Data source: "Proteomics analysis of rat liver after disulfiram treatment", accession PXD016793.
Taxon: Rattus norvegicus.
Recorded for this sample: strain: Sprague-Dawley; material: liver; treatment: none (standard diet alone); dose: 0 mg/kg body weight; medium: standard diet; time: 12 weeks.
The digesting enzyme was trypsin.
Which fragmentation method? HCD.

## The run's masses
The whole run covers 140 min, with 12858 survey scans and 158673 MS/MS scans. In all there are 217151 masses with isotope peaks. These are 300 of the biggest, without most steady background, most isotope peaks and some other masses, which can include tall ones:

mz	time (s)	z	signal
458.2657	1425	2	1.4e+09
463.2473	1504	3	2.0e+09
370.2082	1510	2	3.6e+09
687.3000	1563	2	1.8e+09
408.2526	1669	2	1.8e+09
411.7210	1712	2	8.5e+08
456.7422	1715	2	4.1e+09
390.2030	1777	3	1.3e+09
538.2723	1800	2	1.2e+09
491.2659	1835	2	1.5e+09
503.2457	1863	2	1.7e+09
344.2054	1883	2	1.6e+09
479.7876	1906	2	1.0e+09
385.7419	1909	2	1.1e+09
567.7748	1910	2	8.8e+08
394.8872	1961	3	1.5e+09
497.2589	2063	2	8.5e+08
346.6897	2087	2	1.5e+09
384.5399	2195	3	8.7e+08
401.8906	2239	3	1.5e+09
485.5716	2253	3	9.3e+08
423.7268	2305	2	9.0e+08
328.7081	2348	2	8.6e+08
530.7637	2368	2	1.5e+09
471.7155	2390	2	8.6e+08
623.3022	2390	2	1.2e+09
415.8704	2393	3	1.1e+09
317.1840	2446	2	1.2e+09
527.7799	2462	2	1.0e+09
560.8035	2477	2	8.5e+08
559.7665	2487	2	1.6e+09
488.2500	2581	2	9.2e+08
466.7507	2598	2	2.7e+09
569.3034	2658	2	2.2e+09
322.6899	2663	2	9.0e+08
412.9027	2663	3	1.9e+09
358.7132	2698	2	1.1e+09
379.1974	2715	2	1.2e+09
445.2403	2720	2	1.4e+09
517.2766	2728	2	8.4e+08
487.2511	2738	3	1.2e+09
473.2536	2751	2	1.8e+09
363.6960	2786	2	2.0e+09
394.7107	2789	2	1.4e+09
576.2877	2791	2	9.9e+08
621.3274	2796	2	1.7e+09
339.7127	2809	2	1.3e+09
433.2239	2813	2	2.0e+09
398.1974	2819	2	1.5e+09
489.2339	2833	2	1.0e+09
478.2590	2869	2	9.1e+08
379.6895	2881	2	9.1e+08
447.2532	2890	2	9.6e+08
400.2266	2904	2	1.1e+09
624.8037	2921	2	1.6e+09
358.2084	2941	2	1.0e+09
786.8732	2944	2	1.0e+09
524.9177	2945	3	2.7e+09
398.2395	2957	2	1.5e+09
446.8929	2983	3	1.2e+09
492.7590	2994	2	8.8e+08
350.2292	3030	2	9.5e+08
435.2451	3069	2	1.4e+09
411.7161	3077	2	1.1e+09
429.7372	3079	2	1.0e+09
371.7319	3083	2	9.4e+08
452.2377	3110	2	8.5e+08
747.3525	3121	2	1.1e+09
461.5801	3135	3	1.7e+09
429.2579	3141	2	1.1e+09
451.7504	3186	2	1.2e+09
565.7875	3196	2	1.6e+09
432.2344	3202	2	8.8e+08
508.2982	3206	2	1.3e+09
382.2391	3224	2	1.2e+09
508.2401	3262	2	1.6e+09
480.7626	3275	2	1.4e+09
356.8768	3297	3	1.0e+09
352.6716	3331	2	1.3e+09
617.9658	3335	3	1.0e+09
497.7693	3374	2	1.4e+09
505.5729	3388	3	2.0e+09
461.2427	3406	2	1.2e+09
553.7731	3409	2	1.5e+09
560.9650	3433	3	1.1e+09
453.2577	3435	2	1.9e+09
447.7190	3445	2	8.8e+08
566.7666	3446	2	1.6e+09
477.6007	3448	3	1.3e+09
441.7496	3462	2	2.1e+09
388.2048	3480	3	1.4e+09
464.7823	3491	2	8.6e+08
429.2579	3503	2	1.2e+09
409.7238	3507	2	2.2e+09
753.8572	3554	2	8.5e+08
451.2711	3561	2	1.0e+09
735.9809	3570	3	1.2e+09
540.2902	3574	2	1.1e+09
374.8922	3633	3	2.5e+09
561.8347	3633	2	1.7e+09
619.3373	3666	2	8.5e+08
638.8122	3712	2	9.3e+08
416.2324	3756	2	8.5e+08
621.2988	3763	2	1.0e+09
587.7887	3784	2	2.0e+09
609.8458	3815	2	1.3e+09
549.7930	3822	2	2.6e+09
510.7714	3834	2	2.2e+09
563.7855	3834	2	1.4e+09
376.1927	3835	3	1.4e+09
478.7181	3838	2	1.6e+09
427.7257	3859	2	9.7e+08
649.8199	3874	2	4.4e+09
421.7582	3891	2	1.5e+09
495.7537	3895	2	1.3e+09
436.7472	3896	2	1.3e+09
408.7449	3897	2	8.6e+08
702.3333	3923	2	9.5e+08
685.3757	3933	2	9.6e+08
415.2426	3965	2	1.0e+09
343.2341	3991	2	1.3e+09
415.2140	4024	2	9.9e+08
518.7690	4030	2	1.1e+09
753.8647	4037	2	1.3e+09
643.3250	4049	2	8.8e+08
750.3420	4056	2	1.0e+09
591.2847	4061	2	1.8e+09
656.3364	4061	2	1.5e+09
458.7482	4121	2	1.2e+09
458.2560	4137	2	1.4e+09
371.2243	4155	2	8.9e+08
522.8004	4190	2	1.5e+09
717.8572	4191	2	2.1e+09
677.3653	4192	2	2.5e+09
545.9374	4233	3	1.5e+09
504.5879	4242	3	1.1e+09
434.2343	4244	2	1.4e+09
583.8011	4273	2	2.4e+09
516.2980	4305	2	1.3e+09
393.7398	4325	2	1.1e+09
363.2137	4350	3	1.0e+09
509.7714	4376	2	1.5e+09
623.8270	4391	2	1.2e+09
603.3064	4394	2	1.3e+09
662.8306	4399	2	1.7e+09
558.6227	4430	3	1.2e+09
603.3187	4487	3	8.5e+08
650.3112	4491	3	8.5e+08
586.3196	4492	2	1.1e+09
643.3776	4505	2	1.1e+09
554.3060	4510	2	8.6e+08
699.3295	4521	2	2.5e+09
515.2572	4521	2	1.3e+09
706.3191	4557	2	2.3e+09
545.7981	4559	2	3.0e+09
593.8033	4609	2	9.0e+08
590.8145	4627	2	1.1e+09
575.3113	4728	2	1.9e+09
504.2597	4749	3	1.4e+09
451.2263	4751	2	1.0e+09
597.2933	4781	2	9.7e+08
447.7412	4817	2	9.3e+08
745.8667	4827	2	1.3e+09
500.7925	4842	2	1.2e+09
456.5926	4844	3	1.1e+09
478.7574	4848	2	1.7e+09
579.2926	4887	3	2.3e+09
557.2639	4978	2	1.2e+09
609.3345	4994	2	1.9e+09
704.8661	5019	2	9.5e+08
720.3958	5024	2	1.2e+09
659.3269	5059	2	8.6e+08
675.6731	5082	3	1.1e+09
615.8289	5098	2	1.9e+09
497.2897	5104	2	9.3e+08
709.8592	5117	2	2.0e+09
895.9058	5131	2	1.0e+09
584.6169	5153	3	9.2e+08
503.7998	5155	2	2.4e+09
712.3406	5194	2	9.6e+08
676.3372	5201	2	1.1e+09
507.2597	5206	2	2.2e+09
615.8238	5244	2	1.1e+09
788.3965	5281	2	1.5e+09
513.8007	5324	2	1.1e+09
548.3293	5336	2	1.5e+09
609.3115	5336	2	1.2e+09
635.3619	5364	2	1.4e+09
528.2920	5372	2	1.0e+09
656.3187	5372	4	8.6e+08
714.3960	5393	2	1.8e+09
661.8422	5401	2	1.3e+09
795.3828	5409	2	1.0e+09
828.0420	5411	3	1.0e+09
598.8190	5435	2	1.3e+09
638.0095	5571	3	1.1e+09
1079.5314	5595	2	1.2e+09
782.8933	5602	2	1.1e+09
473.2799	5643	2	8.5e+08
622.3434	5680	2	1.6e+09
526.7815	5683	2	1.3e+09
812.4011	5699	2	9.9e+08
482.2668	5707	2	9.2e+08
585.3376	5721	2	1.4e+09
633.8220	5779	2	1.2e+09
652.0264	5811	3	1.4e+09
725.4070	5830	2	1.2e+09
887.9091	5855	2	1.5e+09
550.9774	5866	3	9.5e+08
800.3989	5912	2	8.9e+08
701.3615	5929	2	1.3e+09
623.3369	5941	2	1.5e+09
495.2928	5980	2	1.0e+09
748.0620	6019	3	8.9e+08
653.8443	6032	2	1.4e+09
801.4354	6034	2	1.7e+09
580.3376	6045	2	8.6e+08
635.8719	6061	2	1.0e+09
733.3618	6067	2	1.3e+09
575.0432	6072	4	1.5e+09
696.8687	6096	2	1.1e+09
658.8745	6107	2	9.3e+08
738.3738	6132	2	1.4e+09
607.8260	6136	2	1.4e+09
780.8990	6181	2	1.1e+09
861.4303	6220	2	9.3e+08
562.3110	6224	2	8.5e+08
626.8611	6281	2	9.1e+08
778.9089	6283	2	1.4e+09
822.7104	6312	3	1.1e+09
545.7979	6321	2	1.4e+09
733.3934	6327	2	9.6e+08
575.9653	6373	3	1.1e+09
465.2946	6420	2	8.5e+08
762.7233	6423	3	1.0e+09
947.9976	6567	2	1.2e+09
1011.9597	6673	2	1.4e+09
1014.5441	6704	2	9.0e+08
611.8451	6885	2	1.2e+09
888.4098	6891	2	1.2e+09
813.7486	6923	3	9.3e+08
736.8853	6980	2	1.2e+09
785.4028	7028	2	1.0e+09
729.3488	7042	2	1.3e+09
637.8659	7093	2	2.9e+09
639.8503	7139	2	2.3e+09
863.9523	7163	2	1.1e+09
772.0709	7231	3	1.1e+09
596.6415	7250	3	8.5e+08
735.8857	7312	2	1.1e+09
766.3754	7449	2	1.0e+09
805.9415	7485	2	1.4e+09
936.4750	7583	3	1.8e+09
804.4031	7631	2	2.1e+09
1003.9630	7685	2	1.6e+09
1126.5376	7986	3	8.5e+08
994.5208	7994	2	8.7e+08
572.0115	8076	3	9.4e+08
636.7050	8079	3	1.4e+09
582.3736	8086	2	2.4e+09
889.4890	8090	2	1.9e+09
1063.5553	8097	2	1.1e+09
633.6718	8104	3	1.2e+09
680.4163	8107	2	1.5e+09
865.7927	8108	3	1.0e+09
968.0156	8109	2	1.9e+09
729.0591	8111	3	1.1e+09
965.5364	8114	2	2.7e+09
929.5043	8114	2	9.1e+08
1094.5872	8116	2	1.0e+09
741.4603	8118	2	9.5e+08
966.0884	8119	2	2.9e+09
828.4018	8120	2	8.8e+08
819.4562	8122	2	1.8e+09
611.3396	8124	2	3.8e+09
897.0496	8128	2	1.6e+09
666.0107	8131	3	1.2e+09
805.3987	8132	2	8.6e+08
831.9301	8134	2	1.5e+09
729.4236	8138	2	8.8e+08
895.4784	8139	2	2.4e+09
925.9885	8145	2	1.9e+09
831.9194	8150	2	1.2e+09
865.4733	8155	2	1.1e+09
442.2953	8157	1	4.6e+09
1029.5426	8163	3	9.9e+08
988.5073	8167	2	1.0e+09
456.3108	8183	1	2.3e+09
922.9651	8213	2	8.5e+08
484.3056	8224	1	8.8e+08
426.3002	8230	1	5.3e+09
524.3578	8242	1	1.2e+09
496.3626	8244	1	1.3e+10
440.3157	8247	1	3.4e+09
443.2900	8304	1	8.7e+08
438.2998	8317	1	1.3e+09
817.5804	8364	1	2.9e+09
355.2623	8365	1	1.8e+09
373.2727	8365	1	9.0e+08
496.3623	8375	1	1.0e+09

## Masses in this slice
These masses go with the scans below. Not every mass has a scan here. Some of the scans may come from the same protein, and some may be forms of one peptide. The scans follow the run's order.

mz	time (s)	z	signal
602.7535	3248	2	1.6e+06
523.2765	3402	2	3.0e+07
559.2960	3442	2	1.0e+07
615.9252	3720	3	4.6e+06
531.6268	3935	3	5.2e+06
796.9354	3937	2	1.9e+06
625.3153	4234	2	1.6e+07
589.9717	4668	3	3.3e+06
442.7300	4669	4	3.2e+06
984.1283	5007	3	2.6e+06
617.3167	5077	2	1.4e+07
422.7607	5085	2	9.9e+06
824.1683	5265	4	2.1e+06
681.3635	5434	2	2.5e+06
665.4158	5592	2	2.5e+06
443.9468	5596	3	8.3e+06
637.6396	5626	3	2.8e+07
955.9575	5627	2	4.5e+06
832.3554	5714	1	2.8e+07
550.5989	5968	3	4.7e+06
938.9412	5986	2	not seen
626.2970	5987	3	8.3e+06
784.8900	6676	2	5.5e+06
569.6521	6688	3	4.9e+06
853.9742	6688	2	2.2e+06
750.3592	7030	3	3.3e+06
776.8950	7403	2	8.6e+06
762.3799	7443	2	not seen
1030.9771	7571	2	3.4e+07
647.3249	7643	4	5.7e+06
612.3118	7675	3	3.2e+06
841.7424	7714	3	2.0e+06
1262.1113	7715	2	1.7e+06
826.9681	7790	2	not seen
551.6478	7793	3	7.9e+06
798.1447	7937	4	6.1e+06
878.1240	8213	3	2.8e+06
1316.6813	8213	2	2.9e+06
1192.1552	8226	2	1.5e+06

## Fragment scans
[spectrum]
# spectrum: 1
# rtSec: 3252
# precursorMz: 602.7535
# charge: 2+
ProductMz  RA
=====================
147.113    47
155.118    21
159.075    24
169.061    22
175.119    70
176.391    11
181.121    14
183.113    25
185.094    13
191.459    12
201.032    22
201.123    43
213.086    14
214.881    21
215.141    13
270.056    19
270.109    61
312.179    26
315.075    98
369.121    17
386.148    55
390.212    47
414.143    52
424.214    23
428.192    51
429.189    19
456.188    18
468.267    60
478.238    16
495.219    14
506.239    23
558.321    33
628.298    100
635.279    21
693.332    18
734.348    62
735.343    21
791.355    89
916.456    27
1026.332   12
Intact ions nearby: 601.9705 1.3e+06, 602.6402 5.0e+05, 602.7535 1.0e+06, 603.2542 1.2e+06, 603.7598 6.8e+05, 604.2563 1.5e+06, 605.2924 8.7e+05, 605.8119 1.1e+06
Peptide matches:
1. C[Pyro-carbamidomethyl]GNVYC[Carbamidomethyl]GVHR, probability 75%
Protein: AN1-type zinc finger protein 6 (Zfand6, Q6DGF4), if the peptide is right
Fragment ions: y_1 175.12; y_2 312.18; y_4 468.27; y_5 628.30; y_6 791.36; b_2 201.03; b_3 315.08; b_4 414.14; a_4 386.15

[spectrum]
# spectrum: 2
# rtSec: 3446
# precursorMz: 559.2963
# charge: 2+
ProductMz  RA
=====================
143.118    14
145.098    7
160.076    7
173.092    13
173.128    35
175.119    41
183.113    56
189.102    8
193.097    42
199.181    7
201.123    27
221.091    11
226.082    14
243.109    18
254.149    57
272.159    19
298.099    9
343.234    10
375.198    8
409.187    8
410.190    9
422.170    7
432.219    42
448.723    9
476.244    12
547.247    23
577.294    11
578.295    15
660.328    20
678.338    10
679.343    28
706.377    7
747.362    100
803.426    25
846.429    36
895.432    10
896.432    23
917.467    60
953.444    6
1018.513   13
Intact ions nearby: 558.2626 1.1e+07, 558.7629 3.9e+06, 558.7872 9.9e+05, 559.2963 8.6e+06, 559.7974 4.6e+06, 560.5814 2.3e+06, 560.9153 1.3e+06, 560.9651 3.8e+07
Peptide matches:
1. VTAVSIDGAER, probability 99%
Protein: Torsin-1A-interacting protein 2 (Tor1aip2, Q6P752)
Fragment ions: y_1 175.12; y_3 375.20; y_4 432.22; y_5 547.25; y_6 660.33; y_7 747.36; y_8 846.43; y_9 917.47; y_10 1018.51; b_2 201.12; b_3 272.16; b_2-H2O 183.11; b_3-H2O 254.15; a_2 173.13; int TA-CO 145.10; int TA 173.09

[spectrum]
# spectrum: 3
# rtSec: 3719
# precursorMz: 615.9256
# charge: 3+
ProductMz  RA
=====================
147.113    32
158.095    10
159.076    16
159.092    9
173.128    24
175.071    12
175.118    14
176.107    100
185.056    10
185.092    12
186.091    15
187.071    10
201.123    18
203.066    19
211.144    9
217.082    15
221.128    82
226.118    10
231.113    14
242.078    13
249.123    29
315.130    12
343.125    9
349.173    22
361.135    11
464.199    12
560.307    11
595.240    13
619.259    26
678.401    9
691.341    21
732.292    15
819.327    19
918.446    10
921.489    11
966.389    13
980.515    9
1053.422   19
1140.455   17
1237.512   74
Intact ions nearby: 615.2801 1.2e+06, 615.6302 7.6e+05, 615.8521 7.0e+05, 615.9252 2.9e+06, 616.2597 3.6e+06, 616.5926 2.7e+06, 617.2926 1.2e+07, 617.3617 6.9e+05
Peptide matches:
1. FTDSGTPSSFSHMDSDK, probability 99%
Protein: Torsin-1A-interacting protein 2 (Tor1aip2, Q6P752)
Fragment ions: y_1 147.11; y_3 349.17; y_4 464.20; y_5 595.24; y_6 732.29; y_7 819.33; y_8 966.39; y_9 1053.42; y_10 1140.46; y_11 1237.51; y_11(2+) 619.26; b_2 249.12; b_2-H2O 231.11; a_2 221.13; int GT 159.08; int SS 175.07; int DS-H2O 185.06; int PS 185.09; int DS 203.07; int TD 217.08; int TDSG 361.14

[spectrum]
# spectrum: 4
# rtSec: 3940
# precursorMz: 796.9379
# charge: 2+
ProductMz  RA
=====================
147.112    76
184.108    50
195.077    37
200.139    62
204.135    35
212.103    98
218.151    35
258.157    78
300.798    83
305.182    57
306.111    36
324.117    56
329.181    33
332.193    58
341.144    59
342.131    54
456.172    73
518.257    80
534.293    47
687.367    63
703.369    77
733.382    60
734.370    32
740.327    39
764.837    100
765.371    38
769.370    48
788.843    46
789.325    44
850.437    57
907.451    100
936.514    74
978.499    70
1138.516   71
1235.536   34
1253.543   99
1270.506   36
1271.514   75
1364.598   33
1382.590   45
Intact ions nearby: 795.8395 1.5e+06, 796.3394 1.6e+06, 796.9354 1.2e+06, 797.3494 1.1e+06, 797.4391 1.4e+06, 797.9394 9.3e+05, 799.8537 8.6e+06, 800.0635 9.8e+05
Peptide matches:
1. AKENTIYLQVQTGK, probability 90%
Protein: Solute carrier family 22 member 1 (Slc22a1, Q63089)
Fragment ions: y_1 147.11; y_2 204.14; y_3 305.18; y_8 936.51; b_2 200.14; b_3 329.18

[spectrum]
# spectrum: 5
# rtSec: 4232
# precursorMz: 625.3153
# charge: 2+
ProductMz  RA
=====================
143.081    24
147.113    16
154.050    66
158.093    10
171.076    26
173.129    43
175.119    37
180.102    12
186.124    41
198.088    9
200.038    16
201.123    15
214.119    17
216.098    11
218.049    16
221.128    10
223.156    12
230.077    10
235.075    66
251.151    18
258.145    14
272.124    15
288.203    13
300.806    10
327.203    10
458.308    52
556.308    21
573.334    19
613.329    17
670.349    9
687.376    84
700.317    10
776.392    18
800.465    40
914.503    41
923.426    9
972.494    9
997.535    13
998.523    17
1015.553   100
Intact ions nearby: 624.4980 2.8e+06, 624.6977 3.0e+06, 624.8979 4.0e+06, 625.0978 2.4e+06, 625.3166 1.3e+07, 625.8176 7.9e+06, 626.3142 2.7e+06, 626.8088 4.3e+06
Peptide matches:
1. SM[Oxidation]TNINDGLLR, probability 99%
Protein: Inter-alpha-trypsin inhibitor heavy chain H3 (Itih3, Q63416)
Fragment ions: y_1 175.12; y_2 288.20; y_4 458.31; y_5 573.33; y_6 687.38; y_7 800.47; y_8 914.50; y_9 1015.55; b_2 235.08; y_1-NH3 158.09; y_5-NH3 556.31; y_6-NH3 670.35; y_9-H2O 997.54; y_9-NH3 998.52; b_2-CH4SO 171.08; b_3-CH4SO 272.12; int TN-H2O 198.09; int TN 216.10; int ND 230.08

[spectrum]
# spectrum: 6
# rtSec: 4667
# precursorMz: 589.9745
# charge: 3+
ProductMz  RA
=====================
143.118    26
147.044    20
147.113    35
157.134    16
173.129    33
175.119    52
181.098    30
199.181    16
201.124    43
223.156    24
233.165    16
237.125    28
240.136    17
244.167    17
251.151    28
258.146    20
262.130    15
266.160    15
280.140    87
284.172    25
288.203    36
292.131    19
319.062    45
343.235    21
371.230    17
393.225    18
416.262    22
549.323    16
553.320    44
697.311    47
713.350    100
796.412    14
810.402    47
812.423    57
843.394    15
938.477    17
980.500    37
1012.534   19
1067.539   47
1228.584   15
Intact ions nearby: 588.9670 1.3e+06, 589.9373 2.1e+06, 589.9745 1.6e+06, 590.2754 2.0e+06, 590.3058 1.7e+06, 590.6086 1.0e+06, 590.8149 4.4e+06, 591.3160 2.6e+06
Peptide matches:
1. AAHIFSESLVC[Carbamidomethyl]HQIR, probability 90%
Protein: Unconventional myosin-Ib (Myo1b, Q05096)
Fragment ions: y_1 175.12; y_2 288.20; y_3 416.26; y_4 553.32; y_5 713.35; y_6 812.42; y_8 1012.53; b_3 280.14; b_4 393.23; b_8 843.39; b_3-H2O 262.13; b_9-H2O 938.48
Likely interfering peptide: ISGLIYEETR, charge 2, m/z 590.81; its peaks: b_2 201.12; b_3 258.15; b_4 371.23; y_5 697.31; y_6 810.40; y_8 980.50; y_9 1067.54

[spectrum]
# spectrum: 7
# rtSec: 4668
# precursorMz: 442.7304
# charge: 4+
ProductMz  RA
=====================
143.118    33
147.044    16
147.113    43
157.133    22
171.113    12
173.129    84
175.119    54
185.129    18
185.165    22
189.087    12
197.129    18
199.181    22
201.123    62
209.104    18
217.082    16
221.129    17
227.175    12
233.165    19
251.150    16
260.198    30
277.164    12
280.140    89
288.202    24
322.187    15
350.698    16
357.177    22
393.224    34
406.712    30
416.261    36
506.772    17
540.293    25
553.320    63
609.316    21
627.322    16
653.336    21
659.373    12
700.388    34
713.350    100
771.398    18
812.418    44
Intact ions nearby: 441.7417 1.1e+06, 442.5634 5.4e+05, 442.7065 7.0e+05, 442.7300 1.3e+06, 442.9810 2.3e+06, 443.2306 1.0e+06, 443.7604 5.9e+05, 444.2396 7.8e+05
Same neutral mass as scan 6, in a different charge state and at about the same time. The peaks in common include that scan's b_3, b_4, y_1, y_2, y_3, y_4, y_5 and y_6.
Peptide matches:
1. AAHIFSESLVC[Carbamidomethyl]HQIR, probability 99%
Protein: Unconventional myosin-Ib (Myo1b, Q05096)
Fragment ions: y_1 175.12; y_2 288.20; y_3 416.26; y_4 553.32; y_4(2+) 277.16; y_5 713.35; y_5(2+) 357.18; y_6 812.42; y_6(2+) 406.71; y_8(2+) 506.77; b_3 280.14; b_4 393.22; b_5 540.29; b_6 627.32; b_6-H2O 609.32; int SL-CO 173.13; int SE-CO 189.09; int SL 201.12; int AH 209.10; int SE 217.08; int HI 251.15; int AHI 322.19

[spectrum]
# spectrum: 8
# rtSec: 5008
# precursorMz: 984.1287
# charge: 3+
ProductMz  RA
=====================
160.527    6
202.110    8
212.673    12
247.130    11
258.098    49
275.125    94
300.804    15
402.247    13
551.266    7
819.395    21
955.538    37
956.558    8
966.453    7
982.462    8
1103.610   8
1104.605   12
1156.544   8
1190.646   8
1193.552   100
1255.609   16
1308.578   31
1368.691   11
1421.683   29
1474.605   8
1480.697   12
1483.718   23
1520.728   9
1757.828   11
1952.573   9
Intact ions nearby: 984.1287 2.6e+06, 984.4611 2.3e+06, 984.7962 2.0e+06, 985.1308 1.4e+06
Peptide matches:
1. HHPYSEHVGGDTLVLDPNYSQSDLGGR, probability 90%
Protein: Torsin-1A-interacting protein 2 (Tor1aip2, Q6P752)
Fragment ions: y_4 402.25; y_8 819.40; y_9 982.46; y_11 1193.55; y_12 1308.58; y_13 1421.68; y_14 1520.73; b_2 275.13; b_16 1757.83; y_22-NH3(2+) 1156.54; a_2 247.13

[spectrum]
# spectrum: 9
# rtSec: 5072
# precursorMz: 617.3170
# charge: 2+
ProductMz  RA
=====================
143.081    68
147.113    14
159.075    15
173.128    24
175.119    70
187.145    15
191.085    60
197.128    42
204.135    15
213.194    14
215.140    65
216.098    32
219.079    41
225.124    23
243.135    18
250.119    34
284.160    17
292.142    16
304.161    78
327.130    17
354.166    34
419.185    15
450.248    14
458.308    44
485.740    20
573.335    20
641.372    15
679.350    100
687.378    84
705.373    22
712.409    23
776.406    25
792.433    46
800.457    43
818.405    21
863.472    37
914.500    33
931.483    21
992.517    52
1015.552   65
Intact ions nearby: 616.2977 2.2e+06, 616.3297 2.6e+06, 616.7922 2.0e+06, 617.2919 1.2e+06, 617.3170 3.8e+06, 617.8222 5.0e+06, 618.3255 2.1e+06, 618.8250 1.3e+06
Compared with scan 5, this peptide measures about 16.00 Da lighter. Recurring here: scan 5's y_1, y_4, y_5, y_6, y_7, y_8 and y_9. Moved by the same mass: scan 5's b_2 to 219.08.
Peptide matches:
1. SMTNINDGLLR, probability 99%
Protein: Inter-alpha-trypsin inhibitor heavy chain H3 (Itih3, Q63416)
Fragment ions: y_1 175.12; y_4 458.31; y_5 573.34; y_6 687.38; y_7 800.46; y_8 914.50; y_9 1015.55; b_2 219.08; a_2 191.09
Likely interfering peptide: EIEAITQAGFR, charge 2, m/z 617.82; its peaks: b_2 243.14; y_4 450.25; y_6 679.35; y_7 792.43; y_8 863.47; y_9 992.52

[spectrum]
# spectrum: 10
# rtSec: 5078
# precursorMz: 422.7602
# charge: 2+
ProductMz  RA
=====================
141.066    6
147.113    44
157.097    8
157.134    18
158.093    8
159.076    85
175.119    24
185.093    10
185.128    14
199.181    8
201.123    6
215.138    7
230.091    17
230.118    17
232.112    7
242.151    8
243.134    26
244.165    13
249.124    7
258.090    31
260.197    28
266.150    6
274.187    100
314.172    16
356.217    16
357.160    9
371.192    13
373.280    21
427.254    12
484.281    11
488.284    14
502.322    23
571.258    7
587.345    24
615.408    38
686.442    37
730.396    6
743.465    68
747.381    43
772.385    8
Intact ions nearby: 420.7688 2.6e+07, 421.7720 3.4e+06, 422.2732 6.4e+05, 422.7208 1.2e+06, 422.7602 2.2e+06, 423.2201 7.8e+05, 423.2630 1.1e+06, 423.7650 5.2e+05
Peptide matches:
1. TGALELLK, probability 99%
Protein: Gelsolin (Gsn, Q68FP1)
Fragment ions: y_1 147.11; y_2 260.20; y_3 373.28; y_4 502.32; y_5 615.41; y_6 686.44; y_7 743.47; b_2 159.08; b_2-H2O 141.07; int AL-CO 157.13; int AL 185.13; int LE-CO 215.14; int GAL 242.15; int LE 243.13; int ALE 314.17; int LEL 356.22; int GALE 371.19; int ALEL 427.25

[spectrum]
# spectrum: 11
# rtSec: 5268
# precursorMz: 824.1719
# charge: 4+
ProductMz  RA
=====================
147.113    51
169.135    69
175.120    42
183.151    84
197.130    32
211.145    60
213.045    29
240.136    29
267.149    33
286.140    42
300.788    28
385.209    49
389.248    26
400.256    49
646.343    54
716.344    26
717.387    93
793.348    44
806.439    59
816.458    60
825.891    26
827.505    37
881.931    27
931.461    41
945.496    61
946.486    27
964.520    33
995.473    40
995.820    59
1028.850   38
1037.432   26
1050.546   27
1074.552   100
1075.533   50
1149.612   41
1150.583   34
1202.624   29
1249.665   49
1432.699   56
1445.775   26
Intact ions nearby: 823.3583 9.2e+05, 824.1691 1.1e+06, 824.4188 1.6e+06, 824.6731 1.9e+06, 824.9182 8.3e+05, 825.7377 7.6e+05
Peptide matches:
1. LPVTEAERHEEETQLVTEKEEVAQETLR, probability 90%
Protein: Torsin-1A-interacting protein 2 (Tor1aip2, Q6P752)
Fragment ions: y_1 175.12; y_3 389.25; y_5 646.34; y_6 717.39; y_7 816.46; y_8 945.50; y_9 1074.55; y_10 1202.62; y_25(3+) 995.47; b_2 211.15; b_15(2+) 881.93; b_16(2+) 931.46; a_2 183.15; int PV-CO 169.14; int PV 197.13

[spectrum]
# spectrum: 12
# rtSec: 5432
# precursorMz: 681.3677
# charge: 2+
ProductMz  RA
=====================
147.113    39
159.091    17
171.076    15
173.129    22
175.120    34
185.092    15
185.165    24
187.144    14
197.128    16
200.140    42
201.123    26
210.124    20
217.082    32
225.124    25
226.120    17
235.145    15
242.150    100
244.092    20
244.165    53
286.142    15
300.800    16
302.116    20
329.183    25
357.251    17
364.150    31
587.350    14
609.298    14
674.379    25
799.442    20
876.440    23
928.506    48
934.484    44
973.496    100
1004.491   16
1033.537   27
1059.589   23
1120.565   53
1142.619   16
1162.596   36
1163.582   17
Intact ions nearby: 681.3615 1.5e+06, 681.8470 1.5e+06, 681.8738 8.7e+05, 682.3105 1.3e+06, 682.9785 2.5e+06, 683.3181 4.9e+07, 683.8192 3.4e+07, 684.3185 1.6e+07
Peptide matches:
1. AKEVSFDVELPK, probability 99%
Protein: Inter-alpha-trypsin inhibitor heavy chain H3 (Itih3, Q63416)
Fragment ions: y_1 147.11; y_2 244.17; y_3 357.25; y_8 934.48; y_9 1033.54; y_10 1162.60; b_2 200.14; b_3 329.18; b_8 876.44

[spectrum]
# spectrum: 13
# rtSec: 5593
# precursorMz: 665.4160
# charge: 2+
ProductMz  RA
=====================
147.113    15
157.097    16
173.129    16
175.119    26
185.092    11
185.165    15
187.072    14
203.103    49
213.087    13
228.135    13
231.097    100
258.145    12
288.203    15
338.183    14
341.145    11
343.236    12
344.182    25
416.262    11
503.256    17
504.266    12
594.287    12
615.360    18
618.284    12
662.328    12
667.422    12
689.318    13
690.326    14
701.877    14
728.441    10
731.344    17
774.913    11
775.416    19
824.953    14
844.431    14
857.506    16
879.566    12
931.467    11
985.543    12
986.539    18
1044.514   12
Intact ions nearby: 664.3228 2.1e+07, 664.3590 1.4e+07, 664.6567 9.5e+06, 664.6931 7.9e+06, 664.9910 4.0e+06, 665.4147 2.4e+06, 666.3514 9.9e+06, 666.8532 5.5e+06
Peptide matches:
1. ISHLVLPVQPVK, probability 90%
Protein: Torsin-1A-interacting protein 2 (Tor1aip2, Q6P752)
Fragment ions: y_1 147.11; y_3 343.24; y_6 667.42; y_8 879.57; b_3 338.18; a_2 173.13
Likely interfering peptide: TEIVFTGEKEQLAQAVAR, charge 3, m/z 664.02; its peaks: y_1 175.12; b_2 231.10; b_3 344.18; y_4 416.26; y_6 615.36; y_7 728.44; y_9 985.54

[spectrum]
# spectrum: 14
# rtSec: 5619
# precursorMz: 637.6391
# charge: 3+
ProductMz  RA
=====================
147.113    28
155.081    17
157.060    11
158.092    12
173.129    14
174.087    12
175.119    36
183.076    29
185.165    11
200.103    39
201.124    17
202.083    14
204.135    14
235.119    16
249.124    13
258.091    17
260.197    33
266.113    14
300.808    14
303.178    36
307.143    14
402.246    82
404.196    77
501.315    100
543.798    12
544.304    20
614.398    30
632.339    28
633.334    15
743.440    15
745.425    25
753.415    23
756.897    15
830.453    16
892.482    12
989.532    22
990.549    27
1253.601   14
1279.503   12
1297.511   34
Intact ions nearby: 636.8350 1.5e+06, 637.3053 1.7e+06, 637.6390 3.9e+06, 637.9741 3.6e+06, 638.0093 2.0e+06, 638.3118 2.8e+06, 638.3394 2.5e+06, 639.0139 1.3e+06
Peptide matches:
1. NSYPHFYDGSEIVVAGR, probability 90%
Protein: Inter-alpha-trypsin inhibitor heavy chain H3 (Itih3, Q63416)
Fragment ions: y_1 175.12; y_3 303.18; y_4 402.25; y_5 501.32; y_6 614.40; y_7 743.44; b_2 202.08; b_11 1297.51; y_1-NH3 158.09; b_11-H2O 1279.50; a_2 174.09

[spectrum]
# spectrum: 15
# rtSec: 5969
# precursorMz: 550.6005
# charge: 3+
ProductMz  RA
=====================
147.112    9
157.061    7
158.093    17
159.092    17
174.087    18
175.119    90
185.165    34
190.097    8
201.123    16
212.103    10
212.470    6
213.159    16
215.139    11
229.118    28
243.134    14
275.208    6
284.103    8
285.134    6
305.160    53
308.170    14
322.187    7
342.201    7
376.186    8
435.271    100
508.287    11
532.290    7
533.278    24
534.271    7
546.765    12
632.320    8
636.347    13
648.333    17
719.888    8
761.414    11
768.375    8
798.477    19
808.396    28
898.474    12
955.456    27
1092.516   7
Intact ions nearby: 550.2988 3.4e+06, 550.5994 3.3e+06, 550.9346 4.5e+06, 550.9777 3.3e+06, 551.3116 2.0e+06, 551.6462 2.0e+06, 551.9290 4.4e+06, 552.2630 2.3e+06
Peptide matches:
1. NSWGLHFGDQGYIR, probability 99%
Protein: Cathepsin S (Ctss, Q02765)
Fragment ions: y_1 175.12; y_4 508.29; y_5 636.35; y_6(2+) 376.19; y_7 808.40; y_8 955.46; y_9 1092.52; y_9(2+) 546.77; y_13(2+) 768.38; y_1-NH3 158.09; a_2 174.09; int GLH 308.17; Imm-W 159.09

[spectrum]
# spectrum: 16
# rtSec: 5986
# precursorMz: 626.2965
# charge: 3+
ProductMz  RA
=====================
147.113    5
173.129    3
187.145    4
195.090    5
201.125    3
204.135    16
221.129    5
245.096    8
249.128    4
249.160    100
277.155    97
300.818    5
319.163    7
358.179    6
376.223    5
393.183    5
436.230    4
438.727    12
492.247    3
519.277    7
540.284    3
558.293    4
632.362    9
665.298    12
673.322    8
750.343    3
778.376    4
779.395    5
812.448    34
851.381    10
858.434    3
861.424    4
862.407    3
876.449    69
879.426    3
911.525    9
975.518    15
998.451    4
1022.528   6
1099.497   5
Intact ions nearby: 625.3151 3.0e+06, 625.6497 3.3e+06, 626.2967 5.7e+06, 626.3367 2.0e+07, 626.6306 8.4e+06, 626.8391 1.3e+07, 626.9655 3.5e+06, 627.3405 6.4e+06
Peptide matches:
1. GHGALNDLTFTEEVDMK, probability 90%
Protein: Inter-alpha-trypsin inhibitor heavy chain H3 (Itih3, Q63416)
Fragment ions: y_1 147.11; y_3 393.18; y_4 492.25; y_6 750.34; y_7 851.38; y_8 998.45; y_9 1099.50; b_2 195.09; b_5 436.23; b_7 665.30; b_8 778.38; b_9 879.43; b_9-H2O 861.42; b_9-NH3 862.41
Likely interfering peptide: YIVPM[Oxidation]ITVDGK, charge 2, m/z 626.34; its peaks: y_2 204.14; b_2 277.16; y_3 319.16; b_3 376.22; y_5 519.28; y_6 632.36; y_7 779.40; y_8 876.45; y_9 975.52

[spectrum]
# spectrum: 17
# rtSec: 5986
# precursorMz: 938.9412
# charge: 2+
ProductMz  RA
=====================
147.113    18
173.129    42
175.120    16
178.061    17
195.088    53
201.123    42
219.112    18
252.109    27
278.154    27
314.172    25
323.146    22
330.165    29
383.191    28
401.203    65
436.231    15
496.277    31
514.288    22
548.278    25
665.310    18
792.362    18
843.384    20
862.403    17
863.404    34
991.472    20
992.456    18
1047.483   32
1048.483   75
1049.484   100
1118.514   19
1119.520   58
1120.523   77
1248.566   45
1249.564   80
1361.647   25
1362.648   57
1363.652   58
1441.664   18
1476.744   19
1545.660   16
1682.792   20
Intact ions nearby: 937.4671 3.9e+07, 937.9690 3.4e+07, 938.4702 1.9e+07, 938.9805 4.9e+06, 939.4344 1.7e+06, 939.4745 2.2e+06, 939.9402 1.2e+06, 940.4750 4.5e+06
The same neutral mass as scan 16, at another charge and at about the same time. The peaks in common include that scan's b_2, b_5 and y_1.
Peptide matches:
1. GHGALNDLTFTEEVDMK, probability 90%
Protein: Inter-alpha-trypsin inhibitor heavy chain H3 (Itih3, Q63416)
Fragment ions: y_1 147.11; y_2 278.15; y_12 1441.66; y_15 1682.79; b_2 195.09; b_3 252.11; b_4 323.15; b_5 436.23; b_9-NH3 862.40
Likely interfering peptide: SIEALLEAGQAQDSQASR, charge 2, m/z 937.47; its peaks: y_1 175.12; b_2 201.12; b_3 330.17; b_4 401.20; b_5 514.29; y_5 548.28; y_10 1047.48; y_11 1118.51

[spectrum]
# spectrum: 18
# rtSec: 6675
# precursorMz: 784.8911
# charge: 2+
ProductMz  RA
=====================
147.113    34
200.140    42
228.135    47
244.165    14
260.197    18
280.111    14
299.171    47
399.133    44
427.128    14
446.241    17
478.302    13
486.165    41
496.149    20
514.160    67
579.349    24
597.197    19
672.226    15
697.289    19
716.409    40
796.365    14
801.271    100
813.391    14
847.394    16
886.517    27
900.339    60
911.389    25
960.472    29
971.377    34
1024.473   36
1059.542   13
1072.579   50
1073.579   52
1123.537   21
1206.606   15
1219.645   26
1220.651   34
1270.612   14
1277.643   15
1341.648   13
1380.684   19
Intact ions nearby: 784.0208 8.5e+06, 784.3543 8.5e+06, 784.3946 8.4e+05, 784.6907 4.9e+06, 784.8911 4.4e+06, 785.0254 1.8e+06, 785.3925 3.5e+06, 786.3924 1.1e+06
Peptide matches:
1. NIAFVIDVSGSM[Oxidation]SGR, probability 99%
Protein: Inter-alpha-trypsin inhibitor heavy chain H3 (Itih3, Q63416)
Fragment ions: y_7 697.29; y_8 796.37; y_9 911.39; y_10 1024.47; y_11 1123.54; y_12 1270.61; y_13 1341.65; b_2 228.14; b_3 299.17; b_4 446.24; y_9-CH4SO 847.39; y_10-CH4SO 960.47; y_11-CH4SO 1059.54; y_12-CH4SO 1206.61; y_13-CH4SO 1277.64; a_2 200.14

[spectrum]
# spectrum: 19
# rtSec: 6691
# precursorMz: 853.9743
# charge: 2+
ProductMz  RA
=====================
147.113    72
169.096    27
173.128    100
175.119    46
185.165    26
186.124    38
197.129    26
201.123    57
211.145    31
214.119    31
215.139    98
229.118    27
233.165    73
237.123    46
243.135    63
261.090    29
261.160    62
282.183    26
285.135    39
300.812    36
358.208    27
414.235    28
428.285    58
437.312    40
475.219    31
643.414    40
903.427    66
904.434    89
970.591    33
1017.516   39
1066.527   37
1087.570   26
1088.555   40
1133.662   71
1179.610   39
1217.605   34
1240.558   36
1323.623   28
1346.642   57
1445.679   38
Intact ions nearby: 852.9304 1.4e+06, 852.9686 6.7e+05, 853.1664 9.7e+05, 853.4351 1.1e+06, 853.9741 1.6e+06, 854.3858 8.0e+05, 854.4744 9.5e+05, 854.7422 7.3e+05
Peptide matches:
1. ITMEVYDLVSKPAIK, probability 99%
Protein: CD48 antigen (Cd48, P10252)
Fragment ions: y_1 147.11; y_4 428.29; y_6 643.41; y_9 970.59; y_10 1133.66; b_2 215.14; b_4 475.22; b_2-H2O 197.13; int PAI 282.18

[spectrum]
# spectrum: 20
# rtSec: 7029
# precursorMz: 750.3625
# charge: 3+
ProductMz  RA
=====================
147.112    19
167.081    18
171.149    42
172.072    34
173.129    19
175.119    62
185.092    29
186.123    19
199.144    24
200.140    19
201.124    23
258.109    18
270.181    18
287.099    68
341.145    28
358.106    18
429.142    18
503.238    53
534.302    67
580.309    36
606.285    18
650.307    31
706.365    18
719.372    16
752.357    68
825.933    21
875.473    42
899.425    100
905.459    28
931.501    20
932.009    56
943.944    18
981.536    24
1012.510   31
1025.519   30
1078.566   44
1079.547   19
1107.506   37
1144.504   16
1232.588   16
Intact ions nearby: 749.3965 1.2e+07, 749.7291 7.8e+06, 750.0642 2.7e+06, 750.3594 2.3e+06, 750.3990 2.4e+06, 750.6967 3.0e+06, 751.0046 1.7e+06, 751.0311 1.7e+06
Peptide matches:
1. EMDAALKEQGYIFGDYIER selected as M+1, probability 90%
Protein: Inter-alpha-trypsin inhibitor heavy chain H3 (Itih3, Q63416)
Fragment ions: y_1 175.12; y_4 580.31; y_6 752.36; y_7 899.43; y_8 1012.51; y_10 1232.59; b_3-H2O 358.11; b_4-H2O 429.14; int DAA 258.11

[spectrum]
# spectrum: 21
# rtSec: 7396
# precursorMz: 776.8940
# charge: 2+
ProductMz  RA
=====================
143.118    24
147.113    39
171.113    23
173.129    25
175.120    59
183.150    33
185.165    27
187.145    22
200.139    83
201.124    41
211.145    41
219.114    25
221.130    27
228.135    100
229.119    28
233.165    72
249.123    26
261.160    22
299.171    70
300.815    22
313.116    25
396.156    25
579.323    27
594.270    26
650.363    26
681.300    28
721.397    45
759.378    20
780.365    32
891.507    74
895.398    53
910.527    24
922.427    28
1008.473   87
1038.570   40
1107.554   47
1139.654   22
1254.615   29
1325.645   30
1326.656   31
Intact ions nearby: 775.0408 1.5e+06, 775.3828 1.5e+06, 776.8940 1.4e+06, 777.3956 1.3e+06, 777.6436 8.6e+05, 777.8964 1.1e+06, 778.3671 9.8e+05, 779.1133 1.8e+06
Against scan 18, the neutral mass is about 15.99 Da lighter. Recurring here: scan 18's b_2 and b_3. Moved by the same mass: scan 18's y_7 to 681.30, y_8 to 780.37, y_9 to 895.40, y_10 to 1008.47, y_11 to 1107.55.
Peptide matches:
1. NIAFVIDVSGSMSGR, probability 99%
Protein: Inter-alpha-trypsin inhibitor heavy chain H3 (Itih3, Q63416)
Fragment ions: y_1 175.12; y_6 594.27; y_7 681.30; y_8 780.37; y_9 895.40; y_10 1008.47; y_11 1107.55; y_12 1254.62; y_13 1325.65; b_2 228.14; b_3 299.17; a_2 200.14; int ID-CO 201.12; int AF 219.11; int ID 229.12; y_13 iso1 1326.66

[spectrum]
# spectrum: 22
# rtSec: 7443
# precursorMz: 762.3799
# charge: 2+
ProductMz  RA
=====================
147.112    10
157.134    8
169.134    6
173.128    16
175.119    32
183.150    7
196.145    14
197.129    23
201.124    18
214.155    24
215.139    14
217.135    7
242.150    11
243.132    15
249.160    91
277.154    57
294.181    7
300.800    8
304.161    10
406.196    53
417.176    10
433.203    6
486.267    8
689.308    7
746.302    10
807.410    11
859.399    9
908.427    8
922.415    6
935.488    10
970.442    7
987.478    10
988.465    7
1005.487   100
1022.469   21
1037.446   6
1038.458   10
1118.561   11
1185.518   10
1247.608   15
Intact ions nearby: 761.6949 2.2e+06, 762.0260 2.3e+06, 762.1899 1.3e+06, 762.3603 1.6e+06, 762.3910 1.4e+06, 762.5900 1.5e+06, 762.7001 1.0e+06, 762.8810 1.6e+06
Peptide matches:
1. YIELPFGDEEALK, probability 90%
Protein: Cathepsin S (Ctss, Q02765)
Fragment ions: y_1 147.11; y_8 908.43; y_9 1005.49; y_10 1118.56; y_11 1247.61; b_2 277.15; b_3 406.20; y_9-H2O 987.48; y_9-NH3 988.47; a_2 249.16; int IE-CO 215.14; int IE 243.13; int PFGD 417.18

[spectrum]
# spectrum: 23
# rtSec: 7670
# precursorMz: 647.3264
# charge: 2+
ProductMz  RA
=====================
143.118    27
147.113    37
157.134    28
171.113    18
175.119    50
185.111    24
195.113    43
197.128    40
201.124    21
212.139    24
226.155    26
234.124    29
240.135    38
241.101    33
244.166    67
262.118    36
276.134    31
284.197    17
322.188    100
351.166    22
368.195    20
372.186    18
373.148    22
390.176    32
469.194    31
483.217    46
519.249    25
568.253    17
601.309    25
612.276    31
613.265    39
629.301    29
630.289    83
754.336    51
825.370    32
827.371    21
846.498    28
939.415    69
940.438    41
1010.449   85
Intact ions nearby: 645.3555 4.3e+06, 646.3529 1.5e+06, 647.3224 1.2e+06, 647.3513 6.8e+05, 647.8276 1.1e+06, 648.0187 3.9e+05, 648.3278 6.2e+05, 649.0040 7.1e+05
Peptide matches:
1. LGIANAWMDFR, probability 99%
Protein: Inter-alpha-trypsin inhibitor heavy chain H3 (Itih3, Q63416)
Fragment ions: y_1 175.12; y_2 322.19; y_4 568.25; y_5 754.34; y_6 825.37; y_7 939.42; y_8 1010.45; b_2 171.11; b_3 284.20; a_2 143.12

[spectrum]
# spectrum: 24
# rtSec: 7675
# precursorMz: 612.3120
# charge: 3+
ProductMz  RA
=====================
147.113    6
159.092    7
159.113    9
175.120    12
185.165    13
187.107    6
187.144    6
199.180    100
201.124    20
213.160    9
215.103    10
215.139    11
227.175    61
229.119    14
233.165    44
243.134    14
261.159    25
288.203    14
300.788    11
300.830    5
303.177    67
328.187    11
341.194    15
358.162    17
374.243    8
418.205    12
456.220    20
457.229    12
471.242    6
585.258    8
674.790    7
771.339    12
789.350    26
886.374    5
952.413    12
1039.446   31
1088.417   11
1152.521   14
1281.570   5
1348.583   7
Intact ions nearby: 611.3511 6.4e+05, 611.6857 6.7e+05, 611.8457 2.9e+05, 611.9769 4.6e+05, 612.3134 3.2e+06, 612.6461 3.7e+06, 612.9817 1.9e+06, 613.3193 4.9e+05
Peptide matches:
1. LLVDLELSYGFEN[Deamidated]GHK, probability 99%
Protein: Torsin-1A-interacting protein 2 (Tor1aip2, Q6P752)
Fragment ions: y_1 147.11; y_3 341.19; y_4 456.22; y_5 585.26; y_7 789.35; y_8 952.41; y_9 1039.45; y_10 1152.52; y_11 1281.57; b_2 227.18; y_7-H2O 771.34; a_2 199.18; int LV-CO 185.17; int VD-CO 187.11; int LS 201.12; int LV 213.16; int VD 215.10; int LE-CO 215.14; int DL 229.12; int LE 243.13; int LVD 328.19; int DLE 358.16; int VDLE 457.23; int DLEL 471.24

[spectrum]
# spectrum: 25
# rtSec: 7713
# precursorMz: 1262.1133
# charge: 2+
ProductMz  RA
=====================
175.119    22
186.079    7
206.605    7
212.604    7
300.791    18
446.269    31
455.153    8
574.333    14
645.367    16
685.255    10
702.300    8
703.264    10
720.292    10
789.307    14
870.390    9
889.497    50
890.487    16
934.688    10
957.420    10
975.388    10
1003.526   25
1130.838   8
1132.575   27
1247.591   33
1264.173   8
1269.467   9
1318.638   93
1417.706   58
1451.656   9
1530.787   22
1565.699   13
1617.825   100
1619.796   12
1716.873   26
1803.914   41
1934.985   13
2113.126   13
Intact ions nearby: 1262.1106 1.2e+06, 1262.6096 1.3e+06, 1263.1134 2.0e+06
Peptide matches:
1. VSNSGGSMSVSLVADENPFAQSALR, probability 99%
Protein: Gelsolin (Gsn, Q68FP1)
Fragment ions: y_1 175.12; y_4 446.27; y_5 574.33; y_6 645.37; y_8 889.50; y_9 1003.53; y_10 1132.58; y_11 1247.59; y_12 1318.64; y_13 1417.71; y_14 1530.79; y_15 1617.83; y_16 1716.87; y_17 1803.91; y_18 1934.99; b_8 720.29; b_8-H2O 702.30; b_8-NH3 703.26; b_9-H2O 789.31

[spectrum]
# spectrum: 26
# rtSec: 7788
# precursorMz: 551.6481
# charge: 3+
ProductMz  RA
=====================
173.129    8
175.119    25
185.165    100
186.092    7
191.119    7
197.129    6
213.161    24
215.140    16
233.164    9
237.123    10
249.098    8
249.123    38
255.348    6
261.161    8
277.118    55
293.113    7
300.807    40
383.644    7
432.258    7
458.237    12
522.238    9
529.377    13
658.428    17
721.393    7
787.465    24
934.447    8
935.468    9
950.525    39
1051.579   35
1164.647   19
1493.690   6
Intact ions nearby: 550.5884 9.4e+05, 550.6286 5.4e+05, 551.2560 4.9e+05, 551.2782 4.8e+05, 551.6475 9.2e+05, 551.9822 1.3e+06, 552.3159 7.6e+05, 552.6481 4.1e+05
Peptide matches:
1. VIFELTYEELLKR, probability 99%
Protein: Inter-alpha-trypsin inhibitor heavy chain H3 (Itih3, Q63416)
Fragment ions: y_1 175.12; y_4 529.38; y_5 658.43; y_6 787.47; y_7 950.53; y_8 1051.58; y_9 1164.65; b_2 213.16; a_2 185.17; int LT-H2O 197.13; int LT 215.14; int IF-CO 233.16; int FE-CO 249.12; int IF 261.16; int FE 277.12; int YE 293.11

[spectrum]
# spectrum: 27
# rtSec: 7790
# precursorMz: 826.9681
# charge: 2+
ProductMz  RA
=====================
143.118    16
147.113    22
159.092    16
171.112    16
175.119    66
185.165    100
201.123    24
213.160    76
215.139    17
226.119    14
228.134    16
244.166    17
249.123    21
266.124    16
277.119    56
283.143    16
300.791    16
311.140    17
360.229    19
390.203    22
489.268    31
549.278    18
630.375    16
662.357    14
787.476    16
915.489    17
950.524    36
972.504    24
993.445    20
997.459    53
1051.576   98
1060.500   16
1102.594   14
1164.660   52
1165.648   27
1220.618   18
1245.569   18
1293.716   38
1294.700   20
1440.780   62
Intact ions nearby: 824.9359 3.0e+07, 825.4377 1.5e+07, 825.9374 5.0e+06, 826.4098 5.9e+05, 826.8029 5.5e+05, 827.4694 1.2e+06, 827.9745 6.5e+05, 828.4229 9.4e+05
Same neutral mass as scan 26, at another charge and at about the same time. Shared peaks include scan 26's b_2, y_1, y_6, y_7, y_8 and y_9.
Peptide matches:
1. VIFELTYEELLKR, probability 99%
Protein: Inter-alpha-trypsin inhibitor heavy chain H3 (Itih3, Q63416)
Fragment ions: y_1 175.12; y_6 787.48; y_7 950.52; y_8 1051.58; y_9 1164.66; y_10 1293.72; y_11 1440.78; b_2 213.16; b_3 360.23; b_4 489.27; a_2 185.17; int LT 215.14; int FE-CO 249.12; int FE 277.12; int IFE 390.20

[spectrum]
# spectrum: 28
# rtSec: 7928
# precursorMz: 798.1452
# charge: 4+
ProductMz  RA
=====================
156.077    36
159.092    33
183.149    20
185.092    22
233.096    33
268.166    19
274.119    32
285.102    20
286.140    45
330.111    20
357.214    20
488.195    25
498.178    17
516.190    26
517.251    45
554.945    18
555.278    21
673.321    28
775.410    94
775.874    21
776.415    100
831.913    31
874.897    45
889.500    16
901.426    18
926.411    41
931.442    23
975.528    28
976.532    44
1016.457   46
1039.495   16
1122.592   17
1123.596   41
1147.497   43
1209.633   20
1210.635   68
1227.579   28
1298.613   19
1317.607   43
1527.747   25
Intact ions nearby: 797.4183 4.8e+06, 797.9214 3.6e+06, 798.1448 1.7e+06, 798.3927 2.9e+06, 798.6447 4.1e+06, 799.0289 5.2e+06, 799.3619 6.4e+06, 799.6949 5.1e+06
Peptide matches:
1. M[Oxidation]HAAYIRPGGVHQDLPLGLMDDIYEFSK, probability 90%
Protein: NADH dehydrogenase [ubiquinone] iron-sulfur protein 2, mitochondrial (Ndufs2, Q641Y2)
Fragment ions: y_5 673.32; y_7 901.43; y_8 1016.46; y_9 1147.50; y_11 1317.61; y_13 1527.75; b_2 285.10; b_14(3+) 517.25; b_15(2+) 831.91; b_15(3+) 554.95; int PLG 268.17; b_15(3+) iso1 555.28

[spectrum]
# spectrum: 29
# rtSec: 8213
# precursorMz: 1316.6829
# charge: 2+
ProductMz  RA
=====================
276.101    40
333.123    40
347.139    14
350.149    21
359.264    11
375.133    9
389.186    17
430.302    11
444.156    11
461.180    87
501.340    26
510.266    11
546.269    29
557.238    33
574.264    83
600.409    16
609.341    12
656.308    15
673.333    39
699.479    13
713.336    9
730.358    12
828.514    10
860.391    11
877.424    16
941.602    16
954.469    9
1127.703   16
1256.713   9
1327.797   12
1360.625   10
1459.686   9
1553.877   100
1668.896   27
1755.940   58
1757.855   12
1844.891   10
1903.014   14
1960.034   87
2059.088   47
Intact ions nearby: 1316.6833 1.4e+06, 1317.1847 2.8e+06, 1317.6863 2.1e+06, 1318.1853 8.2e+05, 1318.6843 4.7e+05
Peptide matches:
1. NAM[Oxidation]QIVGFSDPEAESVLEVVAAVLK, probability 99%
Protein: Unconventional myosin-Ib (Myo1b, Q05096)
Fragment ions: y_3 359.26; y_4 430.30; y_5 501.34; y_6 600.41; y_7 699.48; y_8 828.51; y_9 941.60; y_11 1127.70; y_13 1327.80; y_15 1553.88; y_16 1668.90; y_17 1755.94; y_18 1903.01; y_19 1960.03; y_20 2059.09; b_3 333.12; b_4 461.18; b_5 574.26; b_6 673.33; b_7 730.36; b_8 877.42; b_4-NH3 444.16; b_5-CH4SO 510.27; b_5-NH3 557.24; b_6-NH3 656.31; b_7-NH3 713.34; b_8-NH3 860.39; a_5 546.27; int M[Oxidation]Q 276.10; int AM[Oxidation]Q 347.14; int M[Oxidation]QI 389.19

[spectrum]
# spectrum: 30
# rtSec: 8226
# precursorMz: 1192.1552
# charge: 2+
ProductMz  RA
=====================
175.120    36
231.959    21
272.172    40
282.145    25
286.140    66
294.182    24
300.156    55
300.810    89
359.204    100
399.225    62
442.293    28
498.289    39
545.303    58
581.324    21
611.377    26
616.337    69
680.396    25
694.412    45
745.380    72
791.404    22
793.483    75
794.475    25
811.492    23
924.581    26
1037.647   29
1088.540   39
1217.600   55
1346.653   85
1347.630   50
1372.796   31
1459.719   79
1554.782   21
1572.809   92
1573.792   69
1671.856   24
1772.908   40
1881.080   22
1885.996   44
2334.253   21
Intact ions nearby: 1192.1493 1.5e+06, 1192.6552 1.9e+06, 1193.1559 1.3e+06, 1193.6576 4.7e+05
Peptide matches:
1. DVALVLTVLLEEETLEASVSPR, probability 99%
Protein: Torsin-1A-interacting protein 2 (Tor1aip2, Q6P752)
Fragment ions: y_1 175.12; y_2 272.17; y_3 359.20; y_5 545.30; y_6 616.34; y_7 745.38; y_10 1088.54; y_11 1217.60; y_12 1346.65; y_13 1459.72; y_14 1572.81; y_15 1671.86; y_16 1772.91; y_17 1886.00; b_3 286.14; b_4 399.23; b_5 498.29; b_6 611.38; b_8 811.49; b_9 924.58; b_10 1037.65; y_14-H2O 1554.78; b_7-H2O 694.41; b_8-H2O 793.48

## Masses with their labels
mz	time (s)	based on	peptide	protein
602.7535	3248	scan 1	C[Pyro-carbamidomethyl]GNVYC[Carbamidomethyl]GVHR (uncertain)	Zfand6, if the peptide is right
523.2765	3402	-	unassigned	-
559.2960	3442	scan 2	VTAVSIDGAER	Tor1aip2
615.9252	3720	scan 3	FTDSGTPSSFSHMDSDK	Tor1aip2
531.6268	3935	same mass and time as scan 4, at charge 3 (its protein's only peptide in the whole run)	AKENTIYLQVQTGK	Slc22a1 (rests on one peptide)
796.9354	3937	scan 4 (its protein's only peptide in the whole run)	AKENTIYLQVQTGK	Slc22a1 (rests on one peptide)
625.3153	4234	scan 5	SM[Oxidation]TNINDGLLR	Itih3
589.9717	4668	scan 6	AAHIFSESLVC[Carbamidomethyl]HQIR	Myo1b
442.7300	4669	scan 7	AAHIFSESLVC[Carbamidomethyl]HQIR	Myo1b
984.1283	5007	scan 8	HHPYSEHVGGDTLVLDPNYSQSDLGGR	Tor1aip2
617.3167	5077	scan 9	SMTNINDGLLR	Itih3
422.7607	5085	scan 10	TGALELLK	Gsn
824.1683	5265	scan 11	LPVTEAERHEEETQLVTEKEEVAQETLR	Tor1aip2
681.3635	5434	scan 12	AKEVSFDVELPK	Itih3
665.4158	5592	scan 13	ISHLVLPVQPVK	Tor1aip2
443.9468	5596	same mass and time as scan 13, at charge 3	ISHLVLPVQPVK	Tor1aip2
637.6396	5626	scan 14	NSYPHFYDGSEIVVAGR	Itih3
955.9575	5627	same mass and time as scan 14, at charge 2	NSYPHFYDGSEIVVAGR	Itih3
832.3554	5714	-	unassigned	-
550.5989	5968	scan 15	NSWGLHFGDQGYIR	Ctss
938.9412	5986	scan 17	GHGALNDLTFTEEVDMK	Itih3
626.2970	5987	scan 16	GHGALNDLTFTEEVDMK	Itih3
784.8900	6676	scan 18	NIAFVIDVSGSM[Oxidation]SGR	Itih3
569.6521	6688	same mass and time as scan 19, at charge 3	ITMEVYDLVSKPAIK	Cd48
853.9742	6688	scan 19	ITMEVYDLVSKPAIK	Cd48
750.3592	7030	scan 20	EMDAALKEQGYIFGDYIER selected as M+1	Itih3
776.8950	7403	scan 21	NIAFVIDVSGSMSGR	Itih3
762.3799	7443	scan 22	YIELPFGDEEALK	Ctss
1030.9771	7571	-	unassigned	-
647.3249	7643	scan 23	LGIANAWMDFR	Itih3
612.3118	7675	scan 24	LLVDLELSYGFEN[Deamidated]GHK	Tor1aip2
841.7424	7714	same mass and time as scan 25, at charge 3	VSNSGGSMSVSLVADENPFAQSALR	Gsn
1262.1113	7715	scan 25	VSNSGGSMSVSLVADENPFAQSALR	Gsn
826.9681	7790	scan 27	VIFELTYEELLKR	Itih3
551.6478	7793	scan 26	VIFELTYEELLKR	Itih3
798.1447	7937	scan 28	M[Oxidation]HAAYIRPGGVHQDLPLGLMDDIYEFSK	Ndufs2
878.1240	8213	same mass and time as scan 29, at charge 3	NAM[Oxidation]QIVGFSDPEAESVLEVVAAVLK	Myo1b
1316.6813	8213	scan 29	NAM[Oxidation]QIVGFSDPEAESVLEVVAAVLK	Myo1b
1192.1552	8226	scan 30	DVALVLTVLLEEETLEASVSPR	Tor1aip2

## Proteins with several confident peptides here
- Scans 2, 3, 8, 11, 13, 24 and 30: 7 peptides of Torsin-1A-interacting protein 2 (Tor1aip2, Q6P752). These scans cover residues 112-138, 289-316, 433-443, 453-468, 499-520, 534-550 and 558-569 of its 578 residues.
- Scans 5, 9, 12, 14, 16, 17, 18, 20, 21, 23, 26 and 27: 8 peptides of Inter-alpha-trypsin inhibitor heavy chain H3 (Itih3, Q63416). These scans cover residues 74-85, 150-162, 284-298, 358-368, 490-506, 521-556 and 709-719 of its 887 residues.
- Scans 6, 7 and 29: 2 peptides of Unconventional myosin-Ib (Myo1b, Q05096). These scans cover residues 256-280 and 603-617 of its 1136 residues.
- Scans 10 and 25: 2 peptides of Gelsolin (Gsn, Q68FP1). These scans cover residues 301-325 and 614-621 of its 780 residues.
- Scans 15 and 22: 2 peptides of Cathepsin S (Ctss, Q02765). These scans cover residues 225-237 and 297-310 of its 330 residues.